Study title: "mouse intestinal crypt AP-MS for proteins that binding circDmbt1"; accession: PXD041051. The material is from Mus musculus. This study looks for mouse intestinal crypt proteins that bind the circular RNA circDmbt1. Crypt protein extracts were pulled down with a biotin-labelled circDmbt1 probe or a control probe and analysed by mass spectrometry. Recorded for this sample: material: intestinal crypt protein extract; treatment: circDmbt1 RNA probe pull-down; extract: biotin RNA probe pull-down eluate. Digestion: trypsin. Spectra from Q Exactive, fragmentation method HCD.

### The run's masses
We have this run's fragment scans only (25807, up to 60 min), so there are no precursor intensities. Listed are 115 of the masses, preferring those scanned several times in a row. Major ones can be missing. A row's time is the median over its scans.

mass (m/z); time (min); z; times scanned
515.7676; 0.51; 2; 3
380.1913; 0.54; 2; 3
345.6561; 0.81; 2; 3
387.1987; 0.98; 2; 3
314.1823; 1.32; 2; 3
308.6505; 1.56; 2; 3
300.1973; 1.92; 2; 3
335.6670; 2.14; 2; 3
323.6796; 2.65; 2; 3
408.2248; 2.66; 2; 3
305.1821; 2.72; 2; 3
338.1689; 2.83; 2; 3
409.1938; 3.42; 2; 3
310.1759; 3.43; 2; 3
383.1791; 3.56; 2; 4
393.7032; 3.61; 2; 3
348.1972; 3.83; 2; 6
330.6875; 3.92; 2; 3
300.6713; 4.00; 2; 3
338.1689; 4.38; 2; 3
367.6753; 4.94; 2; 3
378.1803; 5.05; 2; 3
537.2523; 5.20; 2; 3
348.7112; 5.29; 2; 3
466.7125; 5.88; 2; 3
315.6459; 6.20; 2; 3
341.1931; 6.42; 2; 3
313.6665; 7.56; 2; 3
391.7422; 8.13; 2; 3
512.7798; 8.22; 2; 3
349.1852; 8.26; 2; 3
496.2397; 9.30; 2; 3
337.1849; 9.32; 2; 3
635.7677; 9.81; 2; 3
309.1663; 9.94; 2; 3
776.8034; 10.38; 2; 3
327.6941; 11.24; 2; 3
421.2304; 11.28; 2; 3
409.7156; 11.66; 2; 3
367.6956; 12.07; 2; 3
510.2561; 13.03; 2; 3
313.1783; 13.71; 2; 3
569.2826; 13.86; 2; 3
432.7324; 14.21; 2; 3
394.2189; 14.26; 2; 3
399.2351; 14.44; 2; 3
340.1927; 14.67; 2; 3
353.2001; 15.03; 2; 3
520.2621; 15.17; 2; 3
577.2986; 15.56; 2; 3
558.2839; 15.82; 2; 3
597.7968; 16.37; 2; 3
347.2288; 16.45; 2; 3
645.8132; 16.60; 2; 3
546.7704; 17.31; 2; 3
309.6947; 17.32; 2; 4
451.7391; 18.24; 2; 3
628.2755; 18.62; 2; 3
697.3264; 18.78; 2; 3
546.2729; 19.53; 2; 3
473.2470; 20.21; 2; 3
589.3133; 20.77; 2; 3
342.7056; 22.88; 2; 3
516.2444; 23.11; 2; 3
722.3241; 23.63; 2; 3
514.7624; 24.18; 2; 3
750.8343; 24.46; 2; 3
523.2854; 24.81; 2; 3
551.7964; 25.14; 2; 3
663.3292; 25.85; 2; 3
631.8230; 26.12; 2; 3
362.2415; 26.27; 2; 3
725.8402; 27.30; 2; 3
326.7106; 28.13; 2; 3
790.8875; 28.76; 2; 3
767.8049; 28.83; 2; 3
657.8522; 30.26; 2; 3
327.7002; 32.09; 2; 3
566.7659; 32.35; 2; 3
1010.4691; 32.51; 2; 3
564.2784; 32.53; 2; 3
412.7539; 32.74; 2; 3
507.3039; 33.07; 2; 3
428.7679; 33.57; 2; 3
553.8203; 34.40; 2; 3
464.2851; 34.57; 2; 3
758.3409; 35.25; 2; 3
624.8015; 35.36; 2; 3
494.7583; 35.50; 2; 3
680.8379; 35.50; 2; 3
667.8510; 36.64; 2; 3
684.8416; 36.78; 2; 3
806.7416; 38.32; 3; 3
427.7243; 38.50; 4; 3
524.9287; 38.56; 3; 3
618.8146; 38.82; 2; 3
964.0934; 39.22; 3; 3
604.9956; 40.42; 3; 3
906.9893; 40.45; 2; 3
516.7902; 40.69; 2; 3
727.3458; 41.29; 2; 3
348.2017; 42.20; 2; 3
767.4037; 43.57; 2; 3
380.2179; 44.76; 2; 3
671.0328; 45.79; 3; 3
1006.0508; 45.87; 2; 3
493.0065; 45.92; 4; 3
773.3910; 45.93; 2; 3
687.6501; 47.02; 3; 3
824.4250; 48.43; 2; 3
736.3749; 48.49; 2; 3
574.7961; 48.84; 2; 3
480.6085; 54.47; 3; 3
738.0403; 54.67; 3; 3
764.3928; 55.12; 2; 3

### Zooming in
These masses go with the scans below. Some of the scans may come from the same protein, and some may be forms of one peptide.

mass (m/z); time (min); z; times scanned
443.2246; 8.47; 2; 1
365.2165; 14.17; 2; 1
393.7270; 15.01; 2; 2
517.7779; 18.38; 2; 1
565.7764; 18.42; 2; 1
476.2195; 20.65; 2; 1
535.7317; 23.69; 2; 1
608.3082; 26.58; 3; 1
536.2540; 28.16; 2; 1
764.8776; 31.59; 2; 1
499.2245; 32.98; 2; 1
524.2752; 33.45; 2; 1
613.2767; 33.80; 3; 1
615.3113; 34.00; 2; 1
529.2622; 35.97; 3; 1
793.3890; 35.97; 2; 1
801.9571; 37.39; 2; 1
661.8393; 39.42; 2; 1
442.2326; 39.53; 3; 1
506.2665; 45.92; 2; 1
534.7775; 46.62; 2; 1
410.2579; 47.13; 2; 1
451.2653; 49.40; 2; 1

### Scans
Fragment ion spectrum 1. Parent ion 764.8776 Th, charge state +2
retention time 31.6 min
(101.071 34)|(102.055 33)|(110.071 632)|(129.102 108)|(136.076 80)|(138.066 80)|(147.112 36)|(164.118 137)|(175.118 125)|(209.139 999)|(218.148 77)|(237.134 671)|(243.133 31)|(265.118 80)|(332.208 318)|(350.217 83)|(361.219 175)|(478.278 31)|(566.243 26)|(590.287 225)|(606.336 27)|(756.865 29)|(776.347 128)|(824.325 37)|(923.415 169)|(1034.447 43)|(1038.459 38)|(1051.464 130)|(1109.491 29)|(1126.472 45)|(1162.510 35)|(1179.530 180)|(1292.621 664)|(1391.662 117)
Explained peaks: y1 +R = 175.118 | y3 +VS = 361.219 | y5 +ND = 590.287 | y7 +AD = 776.347 | y8 +F = 923.415 | y9 +Q = 1051.464 | y10 +Q = 1179.530 | y11 +L = 1292.621 | b2 +HV = 237.134 | b3 +L = 350.217 | b4 +Q = 478.278 | b5 +Q = 606.336 | y9-NH3 = 1034.447 | y10-NH3 = 1162.510 | b3-H2O = 332.208 | a2 = 209.139 | imm Q = 101.071 | imm H = 110.071
Peptide matches:
1) HVLQQFADNDVSR, confident

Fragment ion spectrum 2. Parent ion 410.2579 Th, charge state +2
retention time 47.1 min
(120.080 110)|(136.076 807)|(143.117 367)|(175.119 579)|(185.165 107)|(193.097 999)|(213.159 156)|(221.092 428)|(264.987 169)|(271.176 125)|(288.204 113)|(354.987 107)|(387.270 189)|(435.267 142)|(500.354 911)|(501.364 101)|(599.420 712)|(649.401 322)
Explained peaks: y1 +R = 175.119 | y2 +L = 288.204 | y3 +V = 387.270 | y4 +L = 500.354 | y5 +V = 599.420 | b2 +GY = 221.092 | y2-NH3 = 271.176 | a2 = 193.097 | internal VL-CO = 185.165 | internal VL = 213.159 | imm Y = 136.076
Peptide matches:
1) GYVLVLR, confident

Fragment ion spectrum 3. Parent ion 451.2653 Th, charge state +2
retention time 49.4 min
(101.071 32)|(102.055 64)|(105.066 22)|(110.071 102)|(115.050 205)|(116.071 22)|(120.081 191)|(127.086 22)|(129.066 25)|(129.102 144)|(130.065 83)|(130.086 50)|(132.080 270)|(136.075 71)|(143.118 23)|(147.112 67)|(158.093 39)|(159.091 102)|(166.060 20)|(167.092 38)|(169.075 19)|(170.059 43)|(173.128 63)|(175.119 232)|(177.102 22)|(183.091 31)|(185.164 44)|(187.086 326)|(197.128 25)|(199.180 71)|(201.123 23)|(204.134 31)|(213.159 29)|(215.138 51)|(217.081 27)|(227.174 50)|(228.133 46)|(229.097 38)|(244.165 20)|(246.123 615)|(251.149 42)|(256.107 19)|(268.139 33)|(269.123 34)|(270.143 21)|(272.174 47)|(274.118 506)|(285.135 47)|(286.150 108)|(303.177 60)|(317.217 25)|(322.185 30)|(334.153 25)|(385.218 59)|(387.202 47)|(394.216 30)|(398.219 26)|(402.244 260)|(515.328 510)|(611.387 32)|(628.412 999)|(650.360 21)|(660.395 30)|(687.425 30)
Explained peaks: y1 +R = 175.119 | y2 +Q = 303.177 | y3 +V = 402.244 | y4 +I = 515.328 | y5 +L = 628.412 | b2 +SW = 274.118 | b3 +L = 387.202 | y1-NH3 = 158.093 | y2-NH3 = 286.150 | y3-NH3 = 385.218 | y5-NH3 = 611.387 | b2-H2O = 256.107 | a2 = 246.123 | internal IV-CO = 185.164 | internal LI-CO = 199.180 | internal IV = 213.159 | internal LI = 227.174 | internal VQ = 228.133 | imm Q = 101.071 | imm W = 159.091
Peptide matches:
1) SWLIVQR, confident

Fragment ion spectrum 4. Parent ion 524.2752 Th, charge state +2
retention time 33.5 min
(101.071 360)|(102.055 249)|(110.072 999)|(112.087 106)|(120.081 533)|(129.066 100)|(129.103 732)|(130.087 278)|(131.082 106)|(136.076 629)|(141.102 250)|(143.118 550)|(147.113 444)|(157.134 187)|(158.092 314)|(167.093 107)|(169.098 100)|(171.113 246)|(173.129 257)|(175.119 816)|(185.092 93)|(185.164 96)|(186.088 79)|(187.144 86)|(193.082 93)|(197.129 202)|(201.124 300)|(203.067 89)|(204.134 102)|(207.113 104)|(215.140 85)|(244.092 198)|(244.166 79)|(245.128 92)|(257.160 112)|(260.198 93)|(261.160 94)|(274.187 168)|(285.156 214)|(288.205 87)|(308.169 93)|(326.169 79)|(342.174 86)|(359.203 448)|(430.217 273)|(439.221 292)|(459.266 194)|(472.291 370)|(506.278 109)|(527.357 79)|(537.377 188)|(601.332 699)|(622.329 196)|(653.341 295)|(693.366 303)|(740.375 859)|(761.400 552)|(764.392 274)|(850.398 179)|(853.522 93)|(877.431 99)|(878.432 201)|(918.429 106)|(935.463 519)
Explained peaks: y1 +R = 175.119 | y4 +LMS = 506.278 | y5 +F = 653.341 | y6 +S = 740.375 | y7 +H = 877.431 | y7++ = 439.221 | b2 +AV = 171.113 | b3 +H = 308.169 | y1-NH3 = 158.092 | y2-NH3 = 245.128 | y7-H2O++ = 430.217 | a2 = 143.118 | imm H = 110.072 | imm R-NH3 = 112.087 | imm F = 120.081
Peptide matches:
1) AVHSFLMSR, fairly confident

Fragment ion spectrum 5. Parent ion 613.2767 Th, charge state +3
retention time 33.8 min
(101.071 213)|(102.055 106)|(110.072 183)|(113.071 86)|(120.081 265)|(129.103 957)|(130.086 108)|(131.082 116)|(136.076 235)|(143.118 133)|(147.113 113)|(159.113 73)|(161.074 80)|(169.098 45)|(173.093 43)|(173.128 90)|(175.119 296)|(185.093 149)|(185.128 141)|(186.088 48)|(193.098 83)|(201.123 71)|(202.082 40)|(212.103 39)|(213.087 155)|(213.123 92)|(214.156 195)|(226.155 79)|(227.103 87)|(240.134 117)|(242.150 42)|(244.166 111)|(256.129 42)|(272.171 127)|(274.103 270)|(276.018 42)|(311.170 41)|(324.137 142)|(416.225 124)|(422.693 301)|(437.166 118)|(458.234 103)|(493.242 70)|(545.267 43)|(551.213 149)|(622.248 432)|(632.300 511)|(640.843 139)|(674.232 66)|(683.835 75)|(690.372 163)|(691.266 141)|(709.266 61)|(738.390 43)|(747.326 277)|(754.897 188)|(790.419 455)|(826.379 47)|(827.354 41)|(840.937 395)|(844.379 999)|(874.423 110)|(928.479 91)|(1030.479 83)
Explained peaks: y1 +R = 175.119 | y4 +GPE = 458.234 | y5 +S = 545.267 | y6 +S = 632.300 | y7 +D = 747.326 | y8 +P = 844.379 | y8++ = 422.693 | y10 +SV = 1030.479 | b2 +[Carbamidomethyl]-TD = 274.103 | b3 +Y = 437.166 | b4 +N = 551.213 | b5 +A = 622.248 | y8-NH3 = 827.354 | b6-H2O = 691.266 | a1 = 131.082 | internal PD-CO = 185.093 | internal NA = 186.088 | internal PD = 213.087 | internal PE = 227.103 | imm E = 102.055 | imm Y = 136.076
Peptide matches:
1) [Carbamidomethyl]-TDYNASVSVPDSSGPER, leaning

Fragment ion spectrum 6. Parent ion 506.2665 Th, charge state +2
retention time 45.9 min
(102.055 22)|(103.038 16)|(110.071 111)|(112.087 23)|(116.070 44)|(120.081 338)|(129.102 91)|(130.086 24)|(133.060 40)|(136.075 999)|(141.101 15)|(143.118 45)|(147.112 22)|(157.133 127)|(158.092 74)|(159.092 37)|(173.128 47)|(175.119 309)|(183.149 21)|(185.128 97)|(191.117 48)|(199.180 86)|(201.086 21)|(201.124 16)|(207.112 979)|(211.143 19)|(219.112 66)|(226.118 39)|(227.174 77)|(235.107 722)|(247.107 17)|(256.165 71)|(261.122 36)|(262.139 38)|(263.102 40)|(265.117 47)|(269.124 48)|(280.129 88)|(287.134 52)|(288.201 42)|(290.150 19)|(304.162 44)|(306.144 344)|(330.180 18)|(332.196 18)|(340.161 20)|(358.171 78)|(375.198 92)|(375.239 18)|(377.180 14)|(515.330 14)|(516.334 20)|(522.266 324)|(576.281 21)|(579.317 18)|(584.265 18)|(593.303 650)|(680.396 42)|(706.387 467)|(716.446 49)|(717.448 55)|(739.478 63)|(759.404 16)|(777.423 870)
Explained peaks: y1 +R = 175.119 | y2 +E = 304.162 | y3 +A = 375.198 | y4 +F = 522.266 | y5 +A = 593.303 | y6 +L = 706.387 | y7 +A = 777.423 | b2 +AY = 235.107 | b3 +A = 306.144 | y1-NH3 = 158.092 | y2-NH3 = 287.134 | y3-NH3 = 358.171 | y5-NH3 = 576.281 | a2 = 207.112 | internal AL-CO = 157.133 | internal AL = 185.128 | internal AF-CO = 191.117 | internal AE = 201.086 | internal AF = 219.112 | internal ALA = 256.165 | internal AFA = 290.150 | internal LAF = 332.196 | imm E = 102.055 | imm R-NH3 = 112.087 | imm F = 120.081 | imm Y = 136.075
Peptide matches:
1) AYALAFAER, confident

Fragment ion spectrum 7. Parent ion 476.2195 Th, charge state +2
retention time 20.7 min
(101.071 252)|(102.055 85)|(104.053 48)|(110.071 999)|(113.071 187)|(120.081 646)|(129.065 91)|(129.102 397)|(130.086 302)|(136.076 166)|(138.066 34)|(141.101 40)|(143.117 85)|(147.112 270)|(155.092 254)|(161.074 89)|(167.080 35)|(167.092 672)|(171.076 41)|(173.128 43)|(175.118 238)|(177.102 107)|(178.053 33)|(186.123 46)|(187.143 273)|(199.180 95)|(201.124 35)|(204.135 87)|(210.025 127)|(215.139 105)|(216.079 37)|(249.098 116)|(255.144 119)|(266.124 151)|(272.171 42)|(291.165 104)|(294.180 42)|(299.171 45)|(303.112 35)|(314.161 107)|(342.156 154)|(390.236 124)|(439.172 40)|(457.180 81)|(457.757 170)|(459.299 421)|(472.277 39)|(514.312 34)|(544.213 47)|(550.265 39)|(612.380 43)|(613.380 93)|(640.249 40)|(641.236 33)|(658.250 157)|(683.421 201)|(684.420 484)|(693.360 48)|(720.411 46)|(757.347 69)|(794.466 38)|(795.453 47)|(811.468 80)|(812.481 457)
Explained peaks: y1 +K = 147.112 | y2 +F = 294.180 | y6 = 757.347 | b2 +H[Carbamidomethyl]F = 342.156 | b3 +D = 457.180 | b4 +S = 544.213 | b5 +N = 658.250 | y1-H2O = 129.102 | y1-NH3 = 130.086 | b3-H2O = 439.172 | b5-H2O = 640.249 | b5-NH3 = 641.236 | a1 = 167.092 | a2 = 314.161 | imm H = 110.071 | imm F = 120.081
Peptide matches:
1) H[Carbamidomethyl]FDSNFK, tentative
2) [Carbamidomethyl]-HFDSNFK, doubtful

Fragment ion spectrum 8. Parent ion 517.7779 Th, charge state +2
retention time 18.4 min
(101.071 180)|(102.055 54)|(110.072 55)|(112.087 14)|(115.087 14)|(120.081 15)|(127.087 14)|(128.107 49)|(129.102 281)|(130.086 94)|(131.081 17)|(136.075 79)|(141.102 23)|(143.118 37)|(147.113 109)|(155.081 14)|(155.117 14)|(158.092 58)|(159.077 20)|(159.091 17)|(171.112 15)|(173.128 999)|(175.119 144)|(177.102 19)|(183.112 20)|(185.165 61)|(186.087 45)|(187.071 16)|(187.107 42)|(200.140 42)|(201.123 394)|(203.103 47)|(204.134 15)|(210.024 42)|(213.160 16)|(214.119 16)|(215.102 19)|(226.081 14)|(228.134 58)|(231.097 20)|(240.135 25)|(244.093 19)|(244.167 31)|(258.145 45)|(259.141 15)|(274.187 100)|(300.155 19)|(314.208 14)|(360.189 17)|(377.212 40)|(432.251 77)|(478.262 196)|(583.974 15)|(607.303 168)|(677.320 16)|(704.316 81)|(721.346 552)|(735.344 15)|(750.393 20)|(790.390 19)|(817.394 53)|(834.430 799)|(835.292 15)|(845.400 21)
Explained peaks: y1 +R = 175.119 | y3 +TT = 377.212 | y4 +T = 478.262 | y5 +E = 607.303 | y6 +N = 721.346 | y7 +I = 834.430 | b2 +TV = 201.123 | b3 +I = 314.208 | y1-NH3 = 158.092 | y2-NH3 = 259.141 | y3-NH3 = 360.189 | y6-NH3 = 704.316 | b2-H2O = 183.112 | a2 = 173.128 | internal VI-CO = 185.165 | internal IN-CO = 200.140 | internal TT = 203.103 | internal VI = 213.160 | internal NE-H2O = 226.081 | internal IN = 228.134 | internal ET = 231.097 | internal NE = 244.093 | imm E = 102.055 | imm R-NH3 = 112.087
Peptide matches:
1) TVINETTTR, confident

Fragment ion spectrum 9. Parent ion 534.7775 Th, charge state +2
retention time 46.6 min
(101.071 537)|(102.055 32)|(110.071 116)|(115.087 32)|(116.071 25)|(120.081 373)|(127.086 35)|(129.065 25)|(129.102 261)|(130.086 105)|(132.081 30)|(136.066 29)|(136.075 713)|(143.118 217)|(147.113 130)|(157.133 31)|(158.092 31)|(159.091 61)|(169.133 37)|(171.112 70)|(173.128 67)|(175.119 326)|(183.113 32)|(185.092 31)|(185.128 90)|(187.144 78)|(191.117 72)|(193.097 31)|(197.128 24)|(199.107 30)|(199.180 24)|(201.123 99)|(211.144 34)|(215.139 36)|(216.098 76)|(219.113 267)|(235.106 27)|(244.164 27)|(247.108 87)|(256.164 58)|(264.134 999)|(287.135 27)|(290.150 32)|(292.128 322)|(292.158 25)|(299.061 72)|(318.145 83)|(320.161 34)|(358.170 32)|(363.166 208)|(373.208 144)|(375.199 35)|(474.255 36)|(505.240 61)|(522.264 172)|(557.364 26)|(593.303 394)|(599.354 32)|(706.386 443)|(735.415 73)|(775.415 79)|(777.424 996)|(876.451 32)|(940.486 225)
Compared with scan 6, this peptide measures about 57.02 Da heavier. Shared peaks include scan 6's y1, y3, y4, y5, y6 and y7. Moved by the same mass: that scan's b2 to 292.128, b3 to 363.166.
Explained peaks: y1 +R = 175.119 | y3 +AE = 375.199 | y4 +F = 522.264 | y5 +A = 593.303 | y6 +L = 706.386 | y7 +A = 777.424 | y8 +Y = 940.486 | b1 +[Carbamidomethyl]-A = 129.065 | b2 +Y = 292.128 | b3 +A = 363.166 | y1-NH3 = 158.092 | y2-NH3 = 287.135 | y3-NH3 = 358.170 | y4-NH3 = 505.240 | a1 = 101.071 | a2 = 264.134 | internal AL-CO = 157.133 | internal AL = 185.128 | internal AF-CO = 191.117 | internal AF = 219.113 | internal YA = 235.106 | internal ALA = 256.164 | internal AFA = 290.150 | imm E = 102.055 | imm F = 120.081 | imm Y = 136.075
Peptide matches:
1) [Carbamidomethyl]-AYALAFAER, fairly confident

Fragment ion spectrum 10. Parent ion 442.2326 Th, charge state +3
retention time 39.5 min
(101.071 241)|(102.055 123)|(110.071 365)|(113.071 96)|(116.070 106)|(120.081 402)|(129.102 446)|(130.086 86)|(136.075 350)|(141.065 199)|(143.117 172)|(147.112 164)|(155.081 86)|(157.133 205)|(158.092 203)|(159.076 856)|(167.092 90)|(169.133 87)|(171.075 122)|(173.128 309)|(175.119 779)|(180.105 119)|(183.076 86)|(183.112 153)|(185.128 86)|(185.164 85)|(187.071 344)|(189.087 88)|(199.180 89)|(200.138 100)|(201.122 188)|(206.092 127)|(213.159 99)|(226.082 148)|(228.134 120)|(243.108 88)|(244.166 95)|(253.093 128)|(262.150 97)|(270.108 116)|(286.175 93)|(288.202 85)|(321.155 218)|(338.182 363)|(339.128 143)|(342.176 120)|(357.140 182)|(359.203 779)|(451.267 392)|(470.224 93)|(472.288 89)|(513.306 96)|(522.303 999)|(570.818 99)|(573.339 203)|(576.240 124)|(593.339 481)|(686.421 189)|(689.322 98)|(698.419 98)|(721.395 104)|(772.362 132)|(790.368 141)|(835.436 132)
Explained peaks: y1 +R = 175.119 | y2 +Y = 338.182 | y3 +L = 451.267 | y4 +A = 522.303 | y5 +A = 593.339 | y6 +Q = 721.395 | y7 +N = 835.436 | b2 +DA = 187.071 | y1-NH3 = 158.092 | y2-NH3 = 321.155 | b3-H2O = 270.108 | b4-H2O = 357.140 | b5-H2O = 470.224 | a2 = 159.076 | internal AL-CO = 157.133 | internal TS-H2O = 171.075 | internal SL-CO = 173.128 | internal SL-H2O = 183.112 | internal AL = 185.128 | internal TS = 189.087 | internal LN-CO = 200.138 | internal SL = 201.122 | internal LN = 228.134 | internal NQ = 243.108 | imm Q = 101.071 | imm Y = 136.075
Peptide matches:
1) DATSLNQAALYR with an M+2 precursor, confident

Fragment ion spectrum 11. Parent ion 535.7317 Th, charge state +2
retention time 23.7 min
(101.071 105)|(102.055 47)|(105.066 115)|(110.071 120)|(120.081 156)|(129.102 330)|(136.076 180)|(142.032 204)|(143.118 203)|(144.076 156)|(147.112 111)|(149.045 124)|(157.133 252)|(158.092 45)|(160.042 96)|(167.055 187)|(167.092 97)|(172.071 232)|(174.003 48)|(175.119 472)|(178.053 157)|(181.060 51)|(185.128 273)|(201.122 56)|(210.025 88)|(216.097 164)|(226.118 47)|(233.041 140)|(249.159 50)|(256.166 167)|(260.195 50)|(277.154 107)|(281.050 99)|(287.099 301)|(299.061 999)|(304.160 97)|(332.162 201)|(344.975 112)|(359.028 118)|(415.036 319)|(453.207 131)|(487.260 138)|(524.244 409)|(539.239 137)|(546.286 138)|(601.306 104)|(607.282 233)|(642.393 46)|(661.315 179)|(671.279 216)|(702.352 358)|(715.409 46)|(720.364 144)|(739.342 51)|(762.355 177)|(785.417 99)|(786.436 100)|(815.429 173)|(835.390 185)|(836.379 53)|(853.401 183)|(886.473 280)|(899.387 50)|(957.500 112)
Explained peaks: y1 +R = 175.119 | y3 +YD = 453.207 | y4 +A = 524.244 | y5 +M[Oxidation] = 671.279 | y7 +DL = 899.387 | b2 +[Carbamidomethyl]-GG = 172.071 | b3 +D = 287.099 | y1-NH3 = 158.092 | y5-CH4SO = 607.282 | y6-CH4SO = 720.364 | y7-CH4SO = 835.390 | a2 = 144.076 | internal LM[Oxidation]A = 332.162 | imm Y = 136.076
Peptide matches:
1) [Carbamidomethyl]-GGDLM[Oxidation]AYDR, leaning

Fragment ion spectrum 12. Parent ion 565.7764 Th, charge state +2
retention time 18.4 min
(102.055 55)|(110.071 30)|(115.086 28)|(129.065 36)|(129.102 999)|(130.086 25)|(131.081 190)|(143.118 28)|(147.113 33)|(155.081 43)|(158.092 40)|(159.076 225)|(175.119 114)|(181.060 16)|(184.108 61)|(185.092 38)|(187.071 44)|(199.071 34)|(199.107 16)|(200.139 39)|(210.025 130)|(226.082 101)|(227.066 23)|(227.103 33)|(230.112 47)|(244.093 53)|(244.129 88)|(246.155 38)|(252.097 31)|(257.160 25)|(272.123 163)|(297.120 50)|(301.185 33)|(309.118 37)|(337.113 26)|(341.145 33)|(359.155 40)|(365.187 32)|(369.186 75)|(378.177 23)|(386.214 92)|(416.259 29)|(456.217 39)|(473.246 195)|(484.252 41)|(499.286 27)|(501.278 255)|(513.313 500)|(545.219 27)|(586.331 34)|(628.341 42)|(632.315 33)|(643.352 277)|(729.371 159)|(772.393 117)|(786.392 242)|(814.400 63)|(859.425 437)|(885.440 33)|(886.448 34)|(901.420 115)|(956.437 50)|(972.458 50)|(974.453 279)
Explained peaks: y1 +R = 175.119 | y3 +PN = 386.214 | y4 +S = 473.246 | y5 +I = 586.331 | y6 +G = 643.352 | y7 +E = 772.393 | y8 +S = 859.425 | y9 +D = 974.453 | b2 +[Carbamidomethyl]-VD = 272.123 | b3 +S = 359.155 | b5 +EG = 545.219 | b9 = 956.437 | y1-NH3 = 158.092 | y3-NH3 = 369.186 | y4-NH3 = 456.217 | b3-H2O = 341.145 | a1 = 129.102 | a2 = 244.129 | internal EG-CO = 159.076 | internal SP = 185.092 | internal EG = 187.071 | imm E = 102.055
Peptide matches:
1) [Carbamidomethyl]-VDSEGISPNR, fairly confident

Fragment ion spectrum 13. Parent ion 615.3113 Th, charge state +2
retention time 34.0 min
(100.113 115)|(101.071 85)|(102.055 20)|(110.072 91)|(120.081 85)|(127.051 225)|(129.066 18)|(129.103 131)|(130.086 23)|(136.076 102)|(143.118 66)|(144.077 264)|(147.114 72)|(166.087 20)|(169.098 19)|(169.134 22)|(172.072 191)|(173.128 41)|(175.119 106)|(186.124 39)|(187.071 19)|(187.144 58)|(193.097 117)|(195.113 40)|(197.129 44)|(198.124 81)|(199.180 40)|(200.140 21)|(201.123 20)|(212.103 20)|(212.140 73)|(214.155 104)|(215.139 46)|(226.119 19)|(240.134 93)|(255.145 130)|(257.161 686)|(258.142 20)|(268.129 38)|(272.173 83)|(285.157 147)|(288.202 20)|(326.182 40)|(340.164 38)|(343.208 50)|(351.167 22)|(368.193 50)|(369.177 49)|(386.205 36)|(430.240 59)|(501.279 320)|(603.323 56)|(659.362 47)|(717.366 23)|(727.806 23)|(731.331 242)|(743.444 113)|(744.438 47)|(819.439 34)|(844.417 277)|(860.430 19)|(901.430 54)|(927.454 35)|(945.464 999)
Explained peaks: y1 +R = 175.119 | y2 +P = 272.173 | y3 +A = 343.208 | y4 +S = 430.240 | y5 +A = 501.279 | y7 +DD = 731.331 | y8 +L = 844.417 | y9 +T = 945.464 | b1 +[Carbamidomethyl]-N = 172.072 | b2 +I = 285.157 | b3 +T = 386.205 | y2-NH3 = 255.145 | y3-NH3 = 326.182 | y9-H2O = 927.454 | b2-NH3 = 268.129 | b3-H2O = 368.193 | b3-NH3 = 369.177 | a1 = 144.077 | a2 = 257.161 | internal AP = 169.098 | internal DA = 187.071 | internal IT-CO = 187.144 | internal IT-H2O = 197.129 | internal IT = 215.139
Peptide matches:
1) [Carbamidomethyl]-NITLDDASAPR, fairly confident

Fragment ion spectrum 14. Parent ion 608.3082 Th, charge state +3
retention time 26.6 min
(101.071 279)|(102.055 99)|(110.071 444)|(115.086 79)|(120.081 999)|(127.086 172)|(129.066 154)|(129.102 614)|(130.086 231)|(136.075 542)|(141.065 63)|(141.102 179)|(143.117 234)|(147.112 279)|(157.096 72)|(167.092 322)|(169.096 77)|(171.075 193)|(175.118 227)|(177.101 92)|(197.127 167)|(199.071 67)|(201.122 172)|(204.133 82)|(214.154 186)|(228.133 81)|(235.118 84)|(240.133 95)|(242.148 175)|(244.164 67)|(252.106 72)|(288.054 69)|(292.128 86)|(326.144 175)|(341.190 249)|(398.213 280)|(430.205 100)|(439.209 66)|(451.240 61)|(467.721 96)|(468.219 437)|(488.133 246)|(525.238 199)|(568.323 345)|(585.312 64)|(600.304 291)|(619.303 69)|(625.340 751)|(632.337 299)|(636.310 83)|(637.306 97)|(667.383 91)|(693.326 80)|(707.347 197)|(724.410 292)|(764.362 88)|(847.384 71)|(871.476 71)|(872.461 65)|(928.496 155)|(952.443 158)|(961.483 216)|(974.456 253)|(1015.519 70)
Explained peaks: y1 +K = 147.112 | y2 +H[Carbamidomethyl] = 341.190 | y3 +G = 398.213 | y5 +AV = 568.323 | y6 +G = 625.340 | y7 +V = 724.410 | y8 +F = 871.476 | y9 +G = 928.496 | y10 +S = 1015.519 | b3 +TSH = 326.144 | b5 +AA = 468.219 | b7 +PA = 636.310 | b8 +A = 707.347 | b11 +TSG = 952.443 | y1-H2O = 129.102 | y1-NH3 = 130.086 | y12-H2O++ = 585.312 | b2-H2O = 171.075 | b10-H2O++ = 439.209 | b11-H2O++ = 467.721 | b14-H2O++ = 619.303 | internal GA-CO = 101.071 | internal GA = 129.066 | internal AP-CO = 141.102 | internal VG = 157.096 | internal AP = 169.096 | internal VGA = 228.133 | internal AAP = 240.133 | internal GH[Carbamidomethyl] = 252.106 | internal SGF = 292.128 | imm H = 110.071 | imm F = 120.081
Peptide matches:
1) TSHAAPAATSGFVGAVGH[Carbamidomethyl]K, leaning

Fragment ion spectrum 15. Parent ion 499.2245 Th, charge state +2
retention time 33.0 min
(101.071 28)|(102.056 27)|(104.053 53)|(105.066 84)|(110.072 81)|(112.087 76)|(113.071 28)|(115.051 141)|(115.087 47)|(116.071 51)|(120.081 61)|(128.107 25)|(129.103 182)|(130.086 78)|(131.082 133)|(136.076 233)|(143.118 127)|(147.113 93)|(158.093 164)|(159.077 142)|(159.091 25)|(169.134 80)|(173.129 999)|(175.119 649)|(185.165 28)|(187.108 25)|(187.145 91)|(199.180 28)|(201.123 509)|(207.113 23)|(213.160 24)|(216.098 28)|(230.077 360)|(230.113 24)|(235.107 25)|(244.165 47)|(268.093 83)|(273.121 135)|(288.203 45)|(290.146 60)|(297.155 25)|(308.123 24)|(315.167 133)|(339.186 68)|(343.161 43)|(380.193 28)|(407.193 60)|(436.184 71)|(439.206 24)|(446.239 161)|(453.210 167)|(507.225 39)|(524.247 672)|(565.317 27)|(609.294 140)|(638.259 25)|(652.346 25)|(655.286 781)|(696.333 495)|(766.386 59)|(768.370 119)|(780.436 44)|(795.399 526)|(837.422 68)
Explained peaks: y1 +R = 175.119 | y2 +D = 290.146 | y3 +Y = 453.210 | y4 +A = 524.247 | y5 +M = 655.286 | y6 +L = 768.370 | b2 +GG = 115.051 | b3 +D = 230.077 | b4 +L = 343.161 | y1-NH3 = 158.093 | y2-NH3 = 273.121 | y3-NH3 = 436.184 | y4-NH3 = 507.225 | y5-NH3 = 638.259 | a4 = 315.167 | internal AY-CO = 207.113 | internal AY = 235.107 | imm M = 104.053 | imm R-NH3 = 112.087 | imm Y = 136.076
Peptide matches:
1) GGDLMAYDR, confident

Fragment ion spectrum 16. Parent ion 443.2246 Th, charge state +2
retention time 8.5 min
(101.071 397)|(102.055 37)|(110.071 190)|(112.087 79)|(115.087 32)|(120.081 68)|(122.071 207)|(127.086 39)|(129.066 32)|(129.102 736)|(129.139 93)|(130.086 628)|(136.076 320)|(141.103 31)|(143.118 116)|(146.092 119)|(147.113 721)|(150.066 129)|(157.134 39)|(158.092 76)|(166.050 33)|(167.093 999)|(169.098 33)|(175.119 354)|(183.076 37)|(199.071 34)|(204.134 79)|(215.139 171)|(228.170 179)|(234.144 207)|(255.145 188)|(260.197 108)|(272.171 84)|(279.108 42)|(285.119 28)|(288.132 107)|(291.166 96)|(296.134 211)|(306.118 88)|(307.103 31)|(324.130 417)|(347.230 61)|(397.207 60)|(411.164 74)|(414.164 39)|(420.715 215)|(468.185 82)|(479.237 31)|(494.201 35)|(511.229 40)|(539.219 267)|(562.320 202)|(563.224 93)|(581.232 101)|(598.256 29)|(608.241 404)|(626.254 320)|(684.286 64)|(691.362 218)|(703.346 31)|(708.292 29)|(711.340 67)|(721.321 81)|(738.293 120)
Explained peaks: y1 +K = 147.113 | y2 +I = 260.197 | y3 +S = 347.230 | y6 +SGA = 562.320 | y7 +E = 691.362 | b2 +[Carbamidomethyl]-HE = 324.130 | b3 +S = 411.164 | b4 +G = 468.185 | b5 +A = 539.219 | b6 +S = 626.254 | y1-H2O = 129.102 | y1-NH3 = 130.086 | b2-H2O = 306.118 | b6-H2O = 608.241 | b7-H2O = 721.321 | a1 = 167.093 | a2 = 296.134 | a5 = 511.229 | a6 = 598.256 | internal GA-CO = 101.071 | internal GA = 129.066 | imm E = 102.055 | imm H = 110.071
Peptide matches:
1) [Carbamidomethyl]-HESGASIK, tentative
2) H[Carbamidomethyl]ESGASIK, doubtful

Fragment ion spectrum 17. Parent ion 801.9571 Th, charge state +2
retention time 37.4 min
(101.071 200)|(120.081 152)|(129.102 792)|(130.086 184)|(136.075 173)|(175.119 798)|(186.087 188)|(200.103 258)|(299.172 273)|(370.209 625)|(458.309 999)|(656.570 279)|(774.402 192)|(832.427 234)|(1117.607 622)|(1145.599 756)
Explained peaks: y1 +R = 175.119 | y4 +AVL = 458.309 | b2 +[Carbamidomethyl]-AA = 200.103 | b3 +V = 299.172 | b4 +A = 370.209 | b11 = 1145.599 | y10-NH3 = 1117.607 | a1 = 101.071
Peptide matches:
1) [Carbamidomethyl]-AAVAVPNRPPDAVLR, doubtful

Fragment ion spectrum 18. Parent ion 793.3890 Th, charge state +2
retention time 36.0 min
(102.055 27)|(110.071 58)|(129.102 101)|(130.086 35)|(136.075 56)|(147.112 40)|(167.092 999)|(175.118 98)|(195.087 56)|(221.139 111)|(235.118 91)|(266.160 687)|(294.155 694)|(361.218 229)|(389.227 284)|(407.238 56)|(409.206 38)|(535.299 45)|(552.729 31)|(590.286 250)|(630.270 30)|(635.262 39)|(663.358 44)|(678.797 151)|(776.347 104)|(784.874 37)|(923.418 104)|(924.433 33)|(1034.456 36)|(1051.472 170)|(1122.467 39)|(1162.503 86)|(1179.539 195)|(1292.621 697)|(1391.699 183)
Compared with scan 1, this peptide measures about 57.02 Da heavier. Shared peaks include that scan's y1, y3, y5, y7, y8, y9, y10 and y11. Moved by the same mass: scan 1's b2 to 294.155, b3 to 407.238, b4 to 535.299, b5 to 663.358.
Explained peaks: y1 +R = 175.118 | y3 +VS = 361.218 | y5 +ND = 590.286 | y7 +AD = 776.347 | y8 +F = 923.418 | y9 +Q = 1051.472 | y10 +Q = 1179.539 | y11 +L = 1292.621 | y12 +V = 1391.699 | b2 +H[Carbamidomethyl]V = 294.155 | b3 +L = 407.238 | b4 +Q = 535.299 | b5 +Q = 663.358 | y9-NH3 = 1034.456 | y10-NH3 = 1162.503 | b3-H2O = 389.227 | a1 = 167.092 | a2 = 266.160 | prec-NH3++ = 784.874 | imm H = 110.071
Peptide matches:
1) H[Carbamidomethyl]VLQQFADNDVSR, tentative
2) [Carbamidomethyl]-HVLQQFADNDVSR, doubtful

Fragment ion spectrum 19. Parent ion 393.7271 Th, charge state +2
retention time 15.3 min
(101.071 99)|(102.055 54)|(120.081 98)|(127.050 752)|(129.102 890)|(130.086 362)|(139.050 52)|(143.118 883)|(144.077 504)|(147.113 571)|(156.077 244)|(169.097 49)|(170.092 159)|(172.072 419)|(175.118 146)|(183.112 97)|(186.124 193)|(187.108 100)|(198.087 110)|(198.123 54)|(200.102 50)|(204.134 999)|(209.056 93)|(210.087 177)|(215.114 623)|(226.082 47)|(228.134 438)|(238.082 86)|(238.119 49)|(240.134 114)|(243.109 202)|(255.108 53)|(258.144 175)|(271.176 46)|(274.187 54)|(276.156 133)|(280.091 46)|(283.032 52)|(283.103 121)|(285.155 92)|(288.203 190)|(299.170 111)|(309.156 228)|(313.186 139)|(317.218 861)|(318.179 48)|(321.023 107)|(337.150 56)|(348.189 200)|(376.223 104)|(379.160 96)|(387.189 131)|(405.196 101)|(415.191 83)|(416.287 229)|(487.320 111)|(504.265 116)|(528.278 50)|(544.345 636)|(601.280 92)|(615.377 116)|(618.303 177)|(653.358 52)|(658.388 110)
Explained peaks: y1 +K = 147.113 | y2 +G = 204.134 | y3 +I = 317.218 | y4 +V = 416.287 | y5 +A = 487.320 | y6 +G = 544.345 | y7 +A = 615.377 | b1 +[Carbamidomethyl]-N = 172.072 | b2 +A = 243.109 | y1-H2O = 129.102 | y1-NH3 = 130.086 | y2-H2O = 186.124 | y2-NH3 = 187.108 | b2-NH3 = 226.082 | b3-NH3 = 283.103 | a1 = 144.077 | a2 = 215.114 | internal AGA = 200.102 | internal GAV = 228.134 | internal AGAV = 299.170
Peptide matches:
1) [Carbamidomethyl]-NAGAVIGK, fairly confident

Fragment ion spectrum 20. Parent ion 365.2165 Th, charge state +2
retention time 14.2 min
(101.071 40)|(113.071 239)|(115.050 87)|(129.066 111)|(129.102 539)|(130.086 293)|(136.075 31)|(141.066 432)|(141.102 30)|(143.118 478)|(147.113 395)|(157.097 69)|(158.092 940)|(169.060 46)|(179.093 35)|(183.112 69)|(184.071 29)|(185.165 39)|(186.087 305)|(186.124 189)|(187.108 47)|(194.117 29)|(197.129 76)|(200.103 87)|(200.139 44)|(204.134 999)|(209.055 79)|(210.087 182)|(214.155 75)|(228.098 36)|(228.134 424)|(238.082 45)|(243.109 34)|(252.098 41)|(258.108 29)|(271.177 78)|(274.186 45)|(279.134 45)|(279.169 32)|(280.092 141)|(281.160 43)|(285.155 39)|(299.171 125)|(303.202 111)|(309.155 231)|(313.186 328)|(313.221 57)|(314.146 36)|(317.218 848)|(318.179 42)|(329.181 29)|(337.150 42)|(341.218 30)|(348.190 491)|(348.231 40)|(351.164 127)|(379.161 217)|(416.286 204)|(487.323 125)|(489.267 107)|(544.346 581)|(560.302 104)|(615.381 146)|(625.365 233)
Relative to scan 19, this peptide measures about 57.02 Da lighter. Recurring here: that scan's y1, y2, y3, y4, y5, y6 and y7. Moved by the same mass: that scan's b2 to 186.087.
Explained peaks: y1 +K = 147.113 | y2 +G = 204.134 | y3 +I = 317.218 | y4 +V = 416.286 | y5 +A = 487.323 | y6 +G = 544.346 | y7 +A = 615.381 | b2 +NA = 186.087 | b3 +G = 243.109 | b4 +A = 314.146 | y1-H2O = 129.102 | y1-NH3 = 130.086 | y2-H2O = 186.124 | y2-NH3 = 187.108 | b2-NH3 = 169.060 | a2 = 158.092 | internal AG-CO = 101.071 | internal AG = 129.066 | internal AGA = 200.103 | internal GAV = 228.134 | internal AGAV = 299.171 | internal GAVI = 341.218
Peptide matches:
1) NAGAVIGK, confident

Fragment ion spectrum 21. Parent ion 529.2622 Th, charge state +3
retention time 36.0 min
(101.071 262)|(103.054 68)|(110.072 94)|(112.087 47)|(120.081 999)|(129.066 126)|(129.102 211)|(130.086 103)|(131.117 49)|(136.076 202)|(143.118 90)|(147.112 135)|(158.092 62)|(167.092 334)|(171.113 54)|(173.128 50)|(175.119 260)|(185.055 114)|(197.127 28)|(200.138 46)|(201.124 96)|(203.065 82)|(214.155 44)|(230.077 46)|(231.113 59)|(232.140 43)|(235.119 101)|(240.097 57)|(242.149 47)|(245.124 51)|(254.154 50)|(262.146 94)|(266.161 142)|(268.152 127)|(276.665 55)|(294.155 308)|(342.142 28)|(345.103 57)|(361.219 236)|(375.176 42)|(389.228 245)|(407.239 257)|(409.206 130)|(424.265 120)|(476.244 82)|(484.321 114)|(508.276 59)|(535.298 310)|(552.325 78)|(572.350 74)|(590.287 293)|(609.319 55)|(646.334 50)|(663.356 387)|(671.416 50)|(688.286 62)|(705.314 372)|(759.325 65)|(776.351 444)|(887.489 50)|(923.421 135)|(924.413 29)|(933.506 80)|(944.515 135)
Explained peaks: y1 +R = 175.119 | y3 +VS = 361.219 | y4 +D = 476.244 | y5 +N = 590.287 | y6 +D = 705.314 | y7 +A = 776.351 | y8 +F = 923.421 | b2 +[Carbamidomethyl]-HV = 294.155 | b3 +L = 407.239 | b4 +Q = 535.298 | b4++ = 268.152 | b5 +Q = 663.356 | y1-NH3 = 158.092 | y2-NH3 = 245.124 | y6-NH3 = 688.286 | y7-NH3 = 759.325 | b3-H2O = 389.228 | b5-NH3 = 646.334 | a1 = 167.092 | a2 = 266.161 | internal LQ-CO = 214.155 | internal DN = 230.077 | internal LQ = 242.149 | internal DND = 345.103 | imm Q = 101.071 | imm H = 110.072 | imm R-NH3 = 112.087 | imm F = 120.081
Peptide matches:
1) [Carbamidomethyl]-HVLQQFADNDVSR, tentative
2) H[Carbamidomethyl]VLQQFADNDVSR, doubtful

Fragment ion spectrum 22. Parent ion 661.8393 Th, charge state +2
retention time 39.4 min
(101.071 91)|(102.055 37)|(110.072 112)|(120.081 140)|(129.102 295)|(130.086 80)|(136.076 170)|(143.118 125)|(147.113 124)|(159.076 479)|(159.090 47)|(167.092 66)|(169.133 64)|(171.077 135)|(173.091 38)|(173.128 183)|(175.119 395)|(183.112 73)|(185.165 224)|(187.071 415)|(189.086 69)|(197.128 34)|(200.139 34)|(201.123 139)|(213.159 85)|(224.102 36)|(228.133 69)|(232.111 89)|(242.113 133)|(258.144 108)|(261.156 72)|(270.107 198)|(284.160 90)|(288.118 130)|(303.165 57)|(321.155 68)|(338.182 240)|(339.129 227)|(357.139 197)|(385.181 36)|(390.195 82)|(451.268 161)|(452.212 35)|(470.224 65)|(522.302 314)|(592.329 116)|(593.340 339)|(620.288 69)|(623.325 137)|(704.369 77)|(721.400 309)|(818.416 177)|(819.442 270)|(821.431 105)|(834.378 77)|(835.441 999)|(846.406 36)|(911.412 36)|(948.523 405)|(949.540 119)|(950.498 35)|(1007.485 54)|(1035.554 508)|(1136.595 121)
Explained peaks: y1 +R = 175.119 | y2 +Y = 338.182 | y3 +L = 451.268 | y4 +A = 522.302 | y5 +A = 593.340 | y6 +Q = 721.400 | y7 +N = 835.441 | y8 +L = 948.523 | y9 +S = 1035.554 | y10 +T = 1136.595 | b2 +DA = 187.071 | b3 +T = 288.118 | y2-NH3 = 321.155 | y6-NH3 = 704.369 | y7-NH3 = 818.416 | b3-H2O = 270.107 | b4-H2O = 357.139 | b5-H2O = 470.224 | a2 = 159.076 | internal TS-H2O = 171.077 | internal AT = 173.091 | internal SL-CO = 173.128 | internal SL-H2O = 183.112 | internal TS = 189.086 | internal LN-CO = 200.139 | internal SL = 201.123 | internal LN = 228.133 | internal NQAA = 385.181 | imm Q = 101.071 | imm Y = 136.076
Peptide matches:
1) DATSLNQAALYR, confident

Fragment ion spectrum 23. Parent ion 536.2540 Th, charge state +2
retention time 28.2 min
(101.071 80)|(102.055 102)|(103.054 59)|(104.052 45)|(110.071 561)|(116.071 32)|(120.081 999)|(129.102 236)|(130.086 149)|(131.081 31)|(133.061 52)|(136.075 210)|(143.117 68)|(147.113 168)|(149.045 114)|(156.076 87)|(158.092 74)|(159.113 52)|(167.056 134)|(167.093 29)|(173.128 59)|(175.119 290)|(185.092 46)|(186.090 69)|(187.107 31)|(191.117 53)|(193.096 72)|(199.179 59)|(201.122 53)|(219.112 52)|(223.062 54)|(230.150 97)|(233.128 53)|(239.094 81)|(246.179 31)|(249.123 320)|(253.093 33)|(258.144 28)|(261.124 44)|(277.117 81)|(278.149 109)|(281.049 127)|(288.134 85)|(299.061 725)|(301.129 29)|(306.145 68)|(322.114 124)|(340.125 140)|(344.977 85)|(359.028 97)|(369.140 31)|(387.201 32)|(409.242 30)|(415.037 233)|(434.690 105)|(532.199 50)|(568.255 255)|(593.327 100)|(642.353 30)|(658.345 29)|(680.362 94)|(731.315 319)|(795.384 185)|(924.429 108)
Explained peaks: y1 +K = 147.113 | y2 +V = 246.179 | y3 +Y = 409.242 | y5 +PS = 593.327 | y6 +S = 680.362 | y7 +D = 795.384 | y8 +E = 924.429 | b2 +FE = 277.117 | y1-H2O = 129.102 | y1-NH3 = 130.086 | a2 = 249.123 | imm E = 102.055 | imm F = 120.081 | imm Y = 136.075
Peptide matches:
1) FEDSPSYVK, confident

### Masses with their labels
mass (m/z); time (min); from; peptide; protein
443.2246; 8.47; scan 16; [Carbamidomethyl]-HESGASIK (site uncertain); Hnrnpk
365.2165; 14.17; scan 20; NAGAVIGK; Hnrnpk
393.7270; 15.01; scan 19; [Carbamidomethyl]-NAGAVIGK; Hnrnpk
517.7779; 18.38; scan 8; TVINETTTR; Smc4
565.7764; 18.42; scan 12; [Carbamidomethyl]-VDSEGISPNR; Hsd17b4
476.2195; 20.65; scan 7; H[Carbamidomethyl]FDSNFK (site uncertain); Aoc1
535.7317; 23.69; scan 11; [Carbamidomethyl]-GGDLM[Oxidation]AYDR (uncertain); Hnrnpk, if the peptide is right
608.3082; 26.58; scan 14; TSHAAPAATSGFVGAVGH[Carbamidomethyl]K (uncertain); Hsd17b4, if the peptide is right
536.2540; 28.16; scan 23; FEDSPSYVK; Smarca5
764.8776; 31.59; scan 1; HVLQQFADNDVSR; Hsd17b4
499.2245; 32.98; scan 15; GGDLMAYDR; Hnrnpk
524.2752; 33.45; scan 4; AVHSFLMSR; Aoc1
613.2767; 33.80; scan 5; [Carbamidomethyl]-TDYNASVSVPDSSGPER (uncertain); Hnrnpk, if the peptide is right
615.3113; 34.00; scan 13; [Carbamidomethyl]-NITLDDASAPR; Csde1
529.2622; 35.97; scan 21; [Carbamidomethyl]-HVLQQFADNDVSR (only a guess); Hsd17b4, if the peptide is right
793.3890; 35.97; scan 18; H[Carbamidomethyl]VLQQFADNDVSR (site uncertain); Hsd17b4
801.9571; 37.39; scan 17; [Carbamidomethyl]-AAVAVPNRPPDAVLR (only a guess); Hsd17b4, if the peptide is right
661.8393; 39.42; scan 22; DATSLNQAALYR; Hsd17b4
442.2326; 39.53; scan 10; DATSLNQAALYR with an M+2 precursor; Hsd17b4
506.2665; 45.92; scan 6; AYALAFAER; Hsd17b4
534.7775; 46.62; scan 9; [Carbamidomethyl]-AYALAFAER; Hsd17b4
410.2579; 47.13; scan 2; GYVLVLR; Aoc1
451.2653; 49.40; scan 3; SWLIVQR; Aoc1

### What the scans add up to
- Scans 1, 6, 9, 10, 12, 18 and 22: 4 peptides of Peroxisomal multifunctional enzyme type 2 (Hsd17b4, P51660). These scans cover residues 24-32, 302-311, 494-505 and 542-554 of its 735 residues. Scans 14, 17 and 21 may belong here too.
- Scans 2, 3, 4 and 7: 4 peptides of Diamine oxidase [copper-containing] (Aoc1, Q8JZQ5). These scans cover residues 43-51, 199-205, 430-436 and 447-453 of its 751 residues.
- Scans 15, 16, 19 and 20: 3 peptides of Heterogeneous nuclear ribonucleoprotein K (Hnrnpk, P61979). These scans cover residues 53-60, 317-325 and 415-422 of its 463 residues. Scans 5 and 11 may belong here too.